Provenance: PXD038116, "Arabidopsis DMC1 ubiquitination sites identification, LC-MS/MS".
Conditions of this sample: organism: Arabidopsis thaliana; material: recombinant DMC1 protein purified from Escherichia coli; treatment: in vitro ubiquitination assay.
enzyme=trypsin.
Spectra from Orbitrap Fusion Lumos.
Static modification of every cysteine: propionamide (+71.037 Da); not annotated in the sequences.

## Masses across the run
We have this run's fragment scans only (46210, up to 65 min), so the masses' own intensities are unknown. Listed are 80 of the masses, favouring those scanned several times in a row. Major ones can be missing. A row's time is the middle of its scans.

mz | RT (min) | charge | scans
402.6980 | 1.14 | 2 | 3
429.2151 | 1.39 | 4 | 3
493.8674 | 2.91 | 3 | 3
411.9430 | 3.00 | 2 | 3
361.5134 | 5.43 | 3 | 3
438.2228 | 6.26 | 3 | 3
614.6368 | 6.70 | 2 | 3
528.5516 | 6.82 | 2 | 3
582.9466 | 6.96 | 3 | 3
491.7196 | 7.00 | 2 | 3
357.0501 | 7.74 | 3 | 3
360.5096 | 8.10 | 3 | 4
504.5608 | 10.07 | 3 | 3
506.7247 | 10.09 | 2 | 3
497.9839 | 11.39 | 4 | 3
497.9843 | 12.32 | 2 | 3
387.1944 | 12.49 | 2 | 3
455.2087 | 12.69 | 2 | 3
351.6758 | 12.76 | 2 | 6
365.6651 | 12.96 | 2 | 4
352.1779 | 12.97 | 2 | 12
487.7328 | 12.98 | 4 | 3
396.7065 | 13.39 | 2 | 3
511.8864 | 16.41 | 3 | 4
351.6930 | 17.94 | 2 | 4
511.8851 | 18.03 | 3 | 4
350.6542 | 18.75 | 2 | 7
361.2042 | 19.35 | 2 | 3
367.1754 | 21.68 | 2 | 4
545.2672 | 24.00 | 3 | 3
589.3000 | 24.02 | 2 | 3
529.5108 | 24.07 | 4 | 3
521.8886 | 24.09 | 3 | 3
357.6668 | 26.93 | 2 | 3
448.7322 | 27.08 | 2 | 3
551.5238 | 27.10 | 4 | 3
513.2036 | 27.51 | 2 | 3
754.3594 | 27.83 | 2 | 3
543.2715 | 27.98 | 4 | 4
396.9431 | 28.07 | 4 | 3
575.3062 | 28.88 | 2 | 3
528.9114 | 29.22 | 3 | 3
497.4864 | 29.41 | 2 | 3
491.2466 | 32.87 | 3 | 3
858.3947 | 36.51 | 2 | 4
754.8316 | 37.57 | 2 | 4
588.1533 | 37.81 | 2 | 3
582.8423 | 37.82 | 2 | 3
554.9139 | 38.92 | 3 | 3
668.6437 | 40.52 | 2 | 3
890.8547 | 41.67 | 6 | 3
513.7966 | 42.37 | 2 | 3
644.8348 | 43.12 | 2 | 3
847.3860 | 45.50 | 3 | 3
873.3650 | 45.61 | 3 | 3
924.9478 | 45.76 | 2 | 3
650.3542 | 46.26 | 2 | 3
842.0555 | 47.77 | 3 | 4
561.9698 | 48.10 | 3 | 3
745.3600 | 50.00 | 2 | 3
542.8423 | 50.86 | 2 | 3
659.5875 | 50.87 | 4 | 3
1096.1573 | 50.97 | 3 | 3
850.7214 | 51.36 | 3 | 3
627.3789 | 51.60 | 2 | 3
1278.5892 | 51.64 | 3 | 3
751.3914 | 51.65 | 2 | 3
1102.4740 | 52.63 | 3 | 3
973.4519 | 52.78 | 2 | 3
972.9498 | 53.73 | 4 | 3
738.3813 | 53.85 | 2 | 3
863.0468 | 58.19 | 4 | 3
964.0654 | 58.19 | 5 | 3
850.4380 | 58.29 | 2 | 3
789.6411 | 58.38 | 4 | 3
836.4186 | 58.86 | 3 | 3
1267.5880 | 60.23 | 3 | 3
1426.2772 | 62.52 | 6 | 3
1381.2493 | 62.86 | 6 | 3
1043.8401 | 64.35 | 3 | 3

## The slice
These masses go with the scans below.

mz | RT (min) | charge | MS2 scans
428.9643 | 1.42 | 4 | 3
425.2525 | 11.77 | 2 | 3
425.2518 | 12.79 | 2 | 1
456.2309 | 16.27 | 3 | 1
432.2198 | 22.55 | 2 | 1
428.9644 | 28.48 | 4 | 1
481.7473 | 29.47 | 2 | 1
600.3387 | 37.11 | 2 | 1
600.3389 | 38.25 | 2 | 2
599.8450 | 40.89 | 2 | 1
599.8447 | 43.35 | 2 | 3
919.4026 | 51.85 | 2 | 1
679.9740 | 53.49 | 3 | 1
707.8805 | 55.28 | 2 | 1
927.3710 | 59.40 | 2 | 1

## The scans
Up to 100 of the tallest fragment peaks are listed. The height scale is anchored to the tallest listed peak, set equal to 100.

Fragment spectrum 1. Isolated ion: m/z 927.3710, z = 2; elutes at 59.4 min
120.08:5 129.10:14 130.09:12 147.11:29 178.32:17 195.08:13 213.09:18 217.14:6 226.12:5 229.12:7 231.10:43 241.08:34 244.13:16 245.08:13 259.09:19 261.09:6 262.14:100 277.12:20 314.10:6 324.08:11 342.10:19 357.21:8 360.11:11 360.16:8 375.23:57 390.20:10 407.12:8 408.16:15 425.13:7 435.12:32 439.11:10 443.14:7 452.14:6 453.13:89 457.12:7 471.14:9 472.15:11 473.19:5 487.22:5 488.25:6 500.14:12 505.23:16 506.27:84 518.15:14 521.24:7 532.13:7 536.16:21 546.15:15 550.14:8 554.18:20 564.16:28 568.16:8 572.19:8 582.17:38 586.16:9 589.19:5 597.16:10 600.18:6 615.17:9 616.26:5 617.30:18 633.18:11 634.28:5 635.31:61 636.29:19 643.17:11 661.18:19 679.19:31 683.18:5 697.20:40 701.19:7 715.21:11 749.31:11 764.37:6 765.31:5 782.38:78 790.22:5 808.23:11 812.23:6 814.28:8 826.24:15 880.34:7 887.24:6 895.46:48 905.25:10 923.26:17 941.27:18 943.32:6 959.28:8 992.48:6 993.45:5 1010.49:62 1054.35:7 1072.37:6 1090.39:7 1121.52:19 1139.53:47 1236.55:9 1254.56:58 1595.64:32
Call: no peptide assigned

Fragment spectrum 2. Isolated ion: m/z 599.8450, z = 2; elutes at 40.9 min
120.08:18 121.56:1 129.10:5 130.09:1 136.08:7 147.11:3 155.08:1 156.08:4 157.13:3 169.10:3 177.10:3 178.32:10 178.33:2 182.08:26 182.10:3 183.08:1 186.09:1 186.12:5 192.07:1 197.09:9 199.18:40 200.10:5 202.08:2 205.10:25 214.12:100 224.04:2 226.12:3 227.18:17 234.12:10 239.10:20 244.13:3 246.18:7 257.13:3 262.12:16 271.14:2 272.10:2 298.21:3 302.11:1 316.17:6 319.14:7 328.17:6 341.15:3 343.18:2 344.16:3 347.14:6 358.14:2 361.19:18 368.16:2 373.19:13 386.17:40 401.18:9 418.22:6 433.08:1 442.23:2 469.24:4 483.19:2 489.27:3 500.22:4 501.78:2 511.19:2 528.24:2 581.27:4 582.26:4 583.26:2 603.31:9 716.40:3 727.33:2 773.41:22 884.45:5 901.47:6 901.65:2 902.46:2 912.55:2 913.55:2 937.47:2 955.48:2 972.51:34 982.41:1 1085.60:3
Call: LIAQGINAGDVK [99%]
Marked peaks: y1 (147.11) | y2 (246.18) | y5 (489.27) | y6 (603.31) | y7 (716.40) | y8 (773.41) | y9 (901.47) | y10 (972.51) | y11 (1085.60) | b2 (227.18) | b3 (298.21) | y1-H2O (129.10) | y1-NH3 (130.09) | y9-NH3 (884.45) | y9-H2O++ (442.23) | y10-NH3 (955.48) | a2 (199.18) | AQG internal (257.13)

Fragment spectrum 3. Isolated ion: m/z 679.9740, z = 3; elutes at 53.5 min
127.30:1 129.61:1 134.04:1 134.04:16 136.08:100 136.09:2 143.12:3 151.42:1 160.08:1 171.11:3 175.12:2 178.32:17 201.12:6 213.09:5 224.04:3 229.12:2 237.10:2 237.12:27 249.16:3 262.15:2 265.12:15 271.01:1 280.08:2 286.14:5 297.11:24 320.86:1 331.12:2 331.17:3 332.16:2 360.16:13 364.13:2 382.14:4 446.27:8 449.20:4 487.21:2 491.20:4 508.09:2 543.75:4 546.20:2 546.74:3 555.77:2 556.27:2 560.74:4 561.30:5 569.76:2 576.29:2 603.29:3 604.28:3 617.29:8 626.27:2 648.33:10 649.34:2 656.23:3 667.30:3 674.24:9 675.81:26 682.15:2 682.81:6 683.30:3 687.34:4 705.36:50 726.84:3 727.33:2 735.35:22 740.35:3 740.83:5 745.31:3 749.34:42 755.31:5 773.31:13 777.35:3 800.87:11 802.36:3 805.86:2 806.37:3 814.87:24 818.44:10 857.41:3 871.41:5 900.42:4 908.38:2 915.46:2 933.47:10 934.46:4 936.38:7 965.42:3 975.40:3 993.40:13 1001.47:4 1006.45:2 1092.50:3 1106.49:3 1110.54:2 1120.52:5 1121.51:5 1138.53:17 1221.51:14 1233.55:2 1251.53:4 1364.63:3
Call: TYLNGDHVTHPDFMLYD [99%]
Marked peaks: y1 (134.04) | y2 (297.11) | b2 (265.12) | b8 (900.42) | b9 (1001.47) | b10 (1138.53) | b10++ (569.76) | b12++ (675.81) | b13++ (749.34) | b14++ (814.87) | b15++ (871.41) | y9-H2O++ (560.74) | b10-H2O (1120.52) | b10-NH3 (1121.51) | b12-NH3++ (667.30) | b13-H2O++ (740.35) | b13-NH3++ (740.83) | b14-H2O++ (805.86) | a2 (237.12) | a10 (1110.54) | VT internal (201.12) | PD internal (213.09) | PDF internal (360.16) | PDFM internal (491.20) | PDFML internal (604.28) | immonium Y (136.08)

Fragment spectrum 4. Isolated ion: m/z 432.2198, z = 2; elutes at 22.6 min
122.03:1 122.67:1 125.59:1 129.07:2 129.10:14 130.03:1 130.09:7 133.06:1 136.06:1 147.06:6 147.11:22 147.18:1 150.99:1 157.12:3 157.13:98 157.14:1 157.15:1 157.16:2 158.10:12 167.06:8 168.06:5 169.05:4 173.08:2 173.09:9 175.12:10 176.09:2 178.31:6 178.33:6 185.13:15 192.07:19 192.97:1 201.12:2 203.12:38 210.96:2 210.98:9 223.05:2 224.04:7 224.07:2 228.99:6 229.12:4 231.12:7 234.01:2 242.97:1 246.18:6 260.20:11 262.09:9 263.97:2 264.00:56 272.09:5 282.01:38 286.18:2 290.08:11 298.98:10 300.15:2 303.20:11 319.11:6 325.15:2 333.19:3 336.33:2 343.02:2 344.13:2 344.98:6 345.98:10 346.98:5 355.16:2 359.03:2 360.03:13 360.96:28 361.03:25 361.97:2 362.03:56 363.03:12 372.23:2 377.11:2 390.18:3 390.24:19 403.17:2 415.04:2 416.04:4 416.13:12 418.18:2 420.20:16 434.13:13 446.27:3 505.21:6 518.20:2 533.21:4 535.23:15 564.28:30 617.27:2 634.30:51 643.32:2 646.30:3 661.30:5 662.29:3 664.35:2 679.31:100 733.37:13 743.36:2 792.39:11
Call: ALDCSGVK [99%]
Marked peaks: y1 (147.11) | y2 (246.18) | y3 (303.20) | y4 (390.24) | y5 (564.28) | y6 (679.31) | y7 (792.39) | b2 (185.13) | b3 (300.15) | y1-H2O (129.10) | y1-NH3 (130.09) | y3-NH3 (286.18) | y4-H2O (372.23) | y6-H2O (661.30) | y6-NH3 (662.29) | a2 (157.13) | CSG internal (319.11) | DCS internal (377.11) | CSGV internal (418.18) | DCSG internal (434.13)

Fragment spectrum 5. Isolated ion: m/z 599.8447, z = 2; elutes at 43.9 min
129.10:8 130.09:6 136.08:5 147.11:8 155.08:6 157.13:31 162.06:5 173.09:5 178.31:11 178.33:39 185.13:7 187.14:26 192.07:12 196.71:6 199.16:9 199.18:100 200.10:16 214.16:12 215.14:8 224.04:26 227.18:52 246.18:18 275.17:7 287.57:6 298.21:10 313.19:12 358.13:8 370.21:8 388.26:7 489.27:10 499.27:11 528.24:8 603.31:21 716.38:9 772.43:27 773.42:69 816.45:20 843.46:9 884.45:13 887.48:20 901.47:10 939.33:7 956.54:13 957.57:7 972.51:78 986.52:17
Same precursor as scan 2, but 3 min later. Recurring here: that scan's y1, y2, y5, y6, y7, y8, y9 and y10.
Call: LIAQGINAGDVK [99%]
Marked peaks: y1 (147.11) | y2 (246.18) | y5 (489.27) | y6 (603.31) | y7 (716.38) | y8 (773.42) | y9 (901.47) | y10 (972.51) | b2 (227.18) | b3 (298.21) | y1-H2O (129.10) | y1-NH3 (130.09) | y9-NH3 (884.45) | a2 (199.18) | IA-CO internal (157.13) | IA internal (185.13) | AQ internal (200.10) | IAQ internal (313.19) | NAGD internal (358.13) | IAQG internal (370.21)

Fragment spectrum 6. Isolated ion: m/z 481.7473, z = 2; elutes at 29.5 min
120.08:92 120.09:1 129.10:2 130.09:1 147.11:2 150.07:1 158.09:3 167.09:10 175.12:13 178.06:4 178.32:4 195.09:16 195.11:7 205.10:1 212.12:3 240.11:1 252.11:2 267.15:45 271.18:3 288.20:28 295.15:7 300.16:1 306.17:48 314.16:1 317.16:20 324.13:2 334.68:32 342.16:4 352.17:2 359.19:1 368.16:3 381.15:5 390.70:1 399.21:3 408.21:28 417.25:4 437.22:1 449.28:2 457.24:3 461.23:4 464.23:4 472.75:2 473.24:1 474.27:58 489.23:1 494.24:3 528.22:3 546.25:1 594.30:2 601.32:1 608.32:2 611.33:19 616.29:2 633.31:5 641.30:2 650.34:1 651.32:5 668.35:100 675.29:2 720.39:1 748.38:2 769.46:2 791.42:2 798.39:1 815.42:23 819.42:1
Call: FFGHGELR [99%]
Marked peaks: y1 (175.12) | y2 (288.20) | y3 (417.25) | y4 (474.27) | y5 (611.33) | y5++ (306.17) | y6 (668.35) | y6++ (334.68) | y7 (815.42) | y7++ (408.21) | b2 (295.15) | b3 (352.17) | b4 (489.23) | b5 (546.25) | b6 (675.29) | y1-NH3 (158.09) | y2-NH3 (271.18) | y4-NH3 (457.24) | y5-NH3 (594.30) | y6-H2O (650.34) | y6-NH3 (651.32) | y7-NH3 (798.39) | y7-H2O++ (399.21) | a2 (267.15) | a4 (461.23) | precursor-H2O++ (472.75) | precursor-NH3++ (473.24) | GH-CO internal (167.09) | GH internal (195.09) | FG internal (205.10) | GHG internal (252.11) | GEL internal (300.16) | FGH internal (342.16) | GHGE internal (381.15) | HGEL internal (437.22) | immonium F (120.08)

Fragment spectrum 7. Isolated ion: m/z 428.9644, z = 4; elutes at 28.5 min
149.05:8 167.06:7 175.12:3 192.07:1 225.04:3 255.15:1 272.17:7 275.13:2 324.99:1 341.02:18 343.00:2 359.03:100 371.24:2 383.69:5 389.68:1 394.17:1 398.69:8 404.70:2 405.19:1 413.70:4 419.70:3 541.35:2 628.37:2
Call: no reliable match

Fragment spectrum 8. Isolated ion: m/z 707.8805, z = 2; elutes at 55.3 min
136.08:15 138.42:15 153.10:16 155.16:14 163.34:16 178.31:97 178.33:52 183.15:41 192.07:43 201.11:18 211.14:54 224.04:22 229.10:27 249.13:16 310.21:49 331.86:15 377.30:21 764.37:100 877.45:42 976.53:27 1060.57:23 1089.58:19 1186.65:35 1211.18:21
Call: PMPIVIPSYNGAR [85%] or anything else [15%]
Marked peaks: y7 (764.37) | y8 (877.45) | y9 (976.53) | y11 (1186.65) | b2 (229.10) | a2 (201.11) | PIV internal (310.21) | immonium Y (136.08)

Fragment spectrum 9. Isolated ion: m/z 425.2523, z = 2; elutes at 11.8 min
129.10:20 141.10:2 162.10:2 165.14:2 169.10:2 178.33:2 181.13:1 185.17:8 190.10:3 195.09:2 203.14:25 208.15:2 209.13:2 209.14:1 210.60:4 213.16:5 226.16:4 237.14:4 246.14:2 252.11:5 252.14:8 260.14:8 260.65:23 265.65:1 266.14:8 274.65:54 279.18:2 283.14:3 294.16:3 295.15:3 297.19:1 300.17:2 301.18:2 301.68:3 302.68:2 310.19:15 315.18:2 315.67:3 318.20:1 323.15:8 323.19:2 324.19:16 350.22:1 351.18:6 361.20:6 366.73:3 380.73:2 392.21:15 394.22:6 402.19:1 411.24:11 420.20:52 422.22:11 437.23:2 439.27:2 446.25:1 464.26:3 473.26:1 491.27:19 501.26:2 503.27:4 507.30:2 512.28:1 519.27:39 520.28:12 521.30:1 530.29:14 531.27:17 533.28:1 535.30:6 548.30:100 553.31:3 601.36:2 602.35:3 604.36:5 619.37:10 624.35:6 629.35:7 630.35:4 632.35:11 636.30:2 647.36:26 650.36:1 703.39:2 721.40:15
Call: KPAGGHVLA [99%]
Marked peaks: y2 (203.14) | y4 (439.27) | y6 (553.31) | y7 (624.35) | y8 (721.40) | y8++ (361.20) | b2 (226.16) | b3 (297.19) | b5 (411.24) | b6 (548.30) | b6++ (274.65) | b7 (647.36) | b7++ (324.19) | b8++ (380.73) | b2-H2O (208.15) | b2-NH3 (209.13) | b3-H2O (279.18) | b4-NH3++ (169.10) | b6-H2O (530.29) | b6-NH3 (531.27) | b6-H2O++ (265.65) | b6-NH3++ (266.14) | b7-H2O (629.35) | b7-H2O++ (315.18) | b7-NH3++ (315.67) | a7 (619.37) | VL-CO internal (185.17) | GH internal (195.09) | VL internal (213.16) | HV internal (237.14) | GGH internal (252.11) | PAGG internal (283.14) | GHV internal (294.16) | AGGH internal (323.15) | HVL internal (350.22) | GGHV internal (351.18) | PAGGH internal (420.20) | PAGGHV internal (519.27)

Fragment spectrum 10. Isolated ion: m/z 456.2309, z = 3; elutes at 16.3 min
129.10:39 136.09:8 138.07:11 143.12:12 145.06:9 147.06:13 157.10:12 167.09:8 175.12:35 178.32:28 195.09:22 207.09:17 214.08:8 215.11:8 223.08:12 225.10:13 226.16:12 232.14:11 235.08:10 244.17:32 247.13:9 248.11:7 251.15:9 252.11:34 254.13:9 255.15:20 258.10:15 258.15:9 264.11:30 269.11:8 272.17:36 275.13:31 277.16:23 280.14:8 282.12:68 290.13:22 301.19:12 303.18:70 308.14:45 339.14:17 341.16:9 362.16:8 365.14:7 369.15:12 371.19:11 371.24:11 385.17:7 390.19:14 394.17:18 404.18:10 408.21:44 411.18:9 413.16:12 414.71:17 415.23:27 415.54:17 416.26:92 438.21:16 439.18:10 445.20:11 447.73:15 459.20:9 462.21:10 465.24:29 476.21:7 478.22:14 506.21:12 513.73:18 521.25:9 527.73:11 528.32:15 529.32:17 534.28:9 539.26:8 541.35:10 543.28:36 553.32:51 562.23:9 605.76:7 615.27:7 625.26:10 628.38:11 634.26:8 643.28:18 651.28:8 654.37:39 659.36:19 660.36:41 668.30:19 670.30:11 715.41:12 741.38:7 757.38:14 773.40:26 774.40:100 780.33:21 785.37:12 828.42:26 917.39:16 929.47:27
Call: SGHGVTCTHLAGR [90%]
Marked peaks: y1 (175.12) | y2 (232.14) | y3 (303.18) | y4 (416.26) | y5 (553.32) | y5++ (277.16) | y6 (654.37) | y7 (828.42) | y7++ (414.71) | y8 (929.47) | y8++ (465.24) | y10++ (543.28) | y11+++ (408.21) | b2 (145.06) | b3 (282.12) | b4 (339.14) | b5 (438.21) | b6 (539.26) | b9++ (476.21) | y2-NH3 (215.11) | b3-H2O (264.11) | b6-H2O (521.25) | a3 (254.13) | GHG internal (252.11) | GVT internal (258.15) | CTH internal (413.16)

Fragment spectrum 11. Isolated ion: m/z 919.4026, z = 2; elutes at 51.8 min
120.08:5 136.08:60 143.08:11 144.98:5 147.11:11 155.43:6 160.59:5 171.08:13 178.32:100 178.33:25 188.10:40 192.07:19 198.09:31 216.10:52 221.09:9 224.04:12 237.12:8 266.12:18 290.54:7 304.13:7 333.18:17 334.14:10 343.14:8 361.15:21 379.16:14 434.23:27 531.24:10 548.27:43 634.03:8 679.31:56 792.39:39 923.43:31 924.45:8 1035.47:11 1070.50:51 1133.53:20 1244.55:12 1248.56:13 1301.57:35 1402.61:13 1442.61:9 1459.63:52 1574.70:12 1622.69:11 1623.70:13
Call: NTYGTGCFMLMNTGEK [99%]
Marked peaks: y1 (147.11) | y3 (333.18) | y4 (434.23) | y5 (548.27) | y6 (679.31) | y7 (792.39) | y8 (923.43) | y9 (1070.50) | y10 (1244.55) | y11 (1301.57) | y12 (1402.61) | y13 (1459.63) | y14 (1622.69) | b2 (216.10) | b3 (379.16) | y5-NH3 (531.24) | y13-NH3 (1442.61) | b2-H2O (198.09) | b3-H2O (361.15) | a2 (188.10) | YG internal (221.09) | immonium F (120.08) | immonium Y (136.08) | y14 M+1 (1623.70)

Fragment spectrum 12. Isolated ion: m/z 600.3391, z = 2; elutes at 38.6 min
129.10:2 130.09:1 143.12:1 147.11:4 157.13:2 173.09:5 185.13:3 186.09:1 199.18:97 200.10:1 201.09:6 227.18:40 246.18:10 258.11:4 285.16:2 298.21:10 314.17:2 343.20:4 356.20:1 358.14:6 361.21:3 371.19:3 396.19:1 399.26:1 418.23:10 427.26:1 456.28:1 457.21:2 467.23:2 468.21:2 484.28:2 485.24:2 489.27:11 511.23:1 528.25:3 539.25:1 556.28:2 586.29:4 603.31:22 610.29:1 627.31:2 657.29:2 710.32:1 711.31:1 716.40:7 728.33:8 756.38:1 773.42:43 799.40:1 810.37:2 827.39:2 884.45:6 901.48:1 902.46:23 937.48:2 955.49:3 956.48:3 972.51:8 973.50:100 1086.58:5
Against scan 2, the neutral mass is about 0.99 Da heavier. Shared peaks include scan 2's b2, b3, y1, y2, y5, y6, y7 and y8. Shifted by that mass: that scan's y9 to 902.46, y10 to 973.50, y11 to 1086.58.
Call: LIAQ(deam)GINAGDVK [99%]
Marked peaks: y1 (147.11) | y2 (246.18) | y3 (361.21) | y4 (418.23) | y5 (489.27) | y6 (603.31) | y7 (716.40) | y8 (773.42) | y9 (902.46) | y10 (973.50) | y11 (1086.58) | b2 (227.18) | b3 (298.21) | b4 (427.26) | b5 (484.28) | y1-H2O (129.10) | y1-NH3 (130.09) | y3-H2O (343.20) | y6-NH3 (586.29) | y9-H2O (884.45) | y10-H2O (955.49) | y10-NH3 (956.48) | a2 (199.18) | a4 (399.26) | a5 (456.28) | IA-CO internal (157.13) | AQ(deam)-CO internal (173.09) | IA internal (185.13) | NA internal (186.09) | AQ(deam) internal (201.09) | AQ(deam)G internal (258.11) | GIN internal (285.16) | IAQ(deam) internal (314.17) | GINA internal (356.20) | NAGD internal (358.14) | IAQ(deam)G internal (371.19)

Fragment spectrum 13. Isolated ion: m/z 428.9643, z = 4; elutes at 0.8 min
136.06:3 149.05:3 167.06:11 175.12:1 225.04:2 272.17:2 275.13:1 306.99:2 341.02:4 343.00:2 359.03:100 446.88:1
Call: no reliable match

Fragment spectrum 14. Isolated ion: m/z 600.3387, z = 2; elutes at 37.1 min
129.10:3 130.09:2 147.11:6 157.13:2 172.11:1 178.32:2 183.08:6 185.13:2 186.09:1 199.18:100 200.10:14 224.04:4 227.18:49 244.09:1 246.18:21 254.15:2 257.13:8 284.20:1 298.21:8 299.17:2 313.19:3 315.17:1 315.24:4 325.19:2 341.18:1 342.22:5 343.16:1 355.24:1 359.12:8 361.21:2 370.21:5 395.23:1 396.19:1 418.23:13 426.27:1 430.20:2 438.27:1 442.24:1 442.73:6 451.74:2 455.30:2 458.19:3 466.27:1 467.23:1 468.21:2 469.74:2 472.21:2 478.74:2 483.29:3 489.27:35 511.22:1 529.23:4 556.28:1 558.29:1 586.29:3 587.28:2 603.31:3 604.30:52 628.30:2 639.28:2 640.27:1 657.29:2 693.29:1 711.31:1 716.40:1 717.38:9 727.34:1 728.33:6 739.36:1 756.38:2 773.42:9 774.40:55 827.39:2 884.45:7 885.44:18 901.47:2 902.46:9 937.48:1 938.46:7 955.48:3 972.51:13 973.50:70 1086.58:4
The same precursor as scan 12, but 2 min earlier. A modification may sit on another residue here, which would move the fragments between the two sites. Shared peaks include scan 12's y1, y2, y3, y4, y5, y9, y10 and y11.
Call: LIAQGIN(deam)AGDVK [99%]
Marked peaks: y1 (147.11) | y2 (246.18) | y3 (361.21) | y4 (418.23) | y5 (489.27) | y6 (604.30) | y7 (717.38) | y8 (774.40) | y9 (902.46) | y9++ (451.74) | y10 (973.50) | y11 (1086.58) | b2 (227.18) | b3 (298.21) | b4 (426.27) | b5 (483.29) | y1-H2O (129.10) | y1-NH3 (130.09) | y6-H2O (586.29) | y8-H2O (756.38) | y9-H2O (884.45) | y9-NH3 (885.44) | y9-H2O++ (442.73) | y10-H2O (955.48) | y10-NH3++ (478.74) | b5-NH3 (466.27) | a2 (199.18) | a5 (455.30) | IA-CO internal (157.13) | AQ-CO internal (172.11) | IA internal (185.13) | QG internal (186.09) | AQ internal (200.10) | N(deam)AG internal (244.09) | AQG internal (257.13) | QGI internal (299.17) | IAQ internal (313.19) | AGDV internal (343.16) | N(deam)AGD internal (359.12) | IAQG internal (370.21)

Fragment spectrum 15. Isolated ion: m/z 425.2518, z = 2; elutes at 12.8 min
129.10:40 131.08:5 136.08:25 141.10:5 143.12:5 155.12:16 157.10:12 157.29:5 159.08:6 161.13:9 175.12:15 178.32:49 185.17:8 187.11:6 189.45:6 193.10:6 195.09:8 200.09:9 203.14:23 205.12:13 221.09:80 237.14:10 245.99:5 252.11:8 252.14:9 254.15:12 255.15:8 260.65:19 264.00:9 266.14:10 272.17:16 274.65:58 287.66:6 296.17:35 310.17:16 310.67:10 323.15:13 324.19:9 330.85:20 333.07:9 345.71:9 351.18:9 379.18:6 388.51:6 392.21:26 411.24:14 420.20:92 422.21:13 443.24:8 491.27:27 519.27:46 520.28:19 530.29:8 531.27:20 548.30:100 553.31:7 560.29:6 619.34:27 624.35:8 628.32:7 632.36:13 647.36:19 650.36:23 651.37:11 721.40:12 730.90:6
Same precursor as scan 9. Recurring here: scan 9's b6, b6++, b7, b7++, y2, y6, y7 and y8.
Call: KPAGGHVLA [99%]
Marked peaks: y2 (203.14) | y6 (553.31) | y7 (624.35) | y8 (721.40) | b5 (411.24) | b6 (548.30) | b6++ (274.65) | b7 (647.36) | b7++ (324.19) | b6-NH3 (531.27) | b6-NH3++ (266.14) | GGH internal (252.11) | AGGH internal (323.15) | GGHV internal (351.18) | PAGGH internal (420.20) | PAGGHV internal (519.27)

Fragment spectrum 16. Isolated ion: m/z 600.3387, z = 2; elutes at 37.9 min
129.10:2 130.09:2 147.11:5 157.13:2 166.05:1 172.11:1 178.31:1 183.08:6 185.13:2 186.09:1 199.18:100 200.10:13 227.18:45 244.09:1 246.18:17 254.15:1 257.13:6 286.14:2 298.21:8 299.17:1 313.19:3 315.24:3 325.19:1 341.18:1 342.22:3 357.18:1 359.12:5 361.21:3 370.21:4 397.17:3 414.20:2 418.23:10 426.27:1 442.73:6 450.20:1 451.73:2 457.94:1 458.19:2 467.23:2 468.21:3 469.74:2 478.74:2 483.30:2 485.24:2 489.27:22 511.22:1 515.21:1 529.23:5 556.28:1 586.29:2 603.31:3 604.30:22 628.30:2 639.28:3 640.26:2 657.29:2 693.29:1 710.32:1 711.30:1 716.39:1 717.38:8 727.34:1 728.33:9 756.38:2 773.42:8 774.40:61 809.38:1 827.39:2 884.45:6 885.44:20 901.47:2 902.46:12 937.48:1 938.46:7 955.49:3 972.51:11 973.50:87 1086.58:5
Same precursor as scan 14. Shared peaks include that scan's y5, y6, y7, y8, y9, y9++, y10 and y11.
Call: LIAQGIN(deam)AGDVK [99%]
Marked peaks: y1 (147.11) | y2 (246.18) | y3 (361.21) | y4 (418.23) | y5 (489.27) | y6 (604.30) | y7 (717.38) | y8 (774.40) | y9 (902.46) | y9++ (451.73) | y10 (973.50) | y11 (1086.58) | b2 (227.18) | b3 (298.21) | b4 (426.27) | b5 (483.30) | y1-H2O (129.10) | y1-NH3 (130.09) | y6-H2O (586.29) | y9-H2O (884.45) | y9-NH3 (885.44) | y9-H2O++ (442.73) | y10-H2O (955.49) | y10-NH3++ (478.74) | a2 (199.18) | IA-CO internal (157.13) | AQ-CO internal (172.11) | IA internal (185.13) | QG internal (186.09) | AQ internal (200.10) | N(deam)AG internal (244.09) | AQG internal (257.13) | GIN(deam) internal (286.14) | QGI internal (299.17) | IAQ internal (313.19) | GIN(deam)A internal (357.18) | N(deam)AGD internal (359.12) | IAQG internal (370.21) | QGIN(deam) internal (414.20)

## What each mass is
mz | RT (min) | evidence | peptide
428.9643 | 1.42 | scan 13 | unknown
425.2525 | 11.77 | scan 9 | KPAGGHVLA
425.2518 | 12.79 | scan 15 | KPAGGHVLA
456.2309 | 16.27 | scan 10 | SGHGVTCTHLAGR
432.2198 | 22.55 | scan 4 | ALDCSGVK
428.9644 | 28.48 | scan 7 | unknown
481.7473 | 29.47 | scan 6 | FFGHGELR
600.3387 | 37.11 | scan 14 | LIAQGIN(deam)AGDVK
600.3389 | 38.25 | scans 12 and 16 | LIAQ(deam)GINAGDVK
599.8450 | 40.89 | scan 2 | LIAQGINAGDVK
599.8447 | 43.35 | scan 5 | LIAQGINAGDVK
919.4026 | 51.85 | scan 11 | NTYGTGCFMLMNTGEK
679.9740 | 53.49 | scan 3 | TYLNGDHVTHPDFMLYD
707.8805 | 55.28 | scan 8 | PMPIVIPSYNGAR
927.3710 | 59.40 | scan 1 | unknown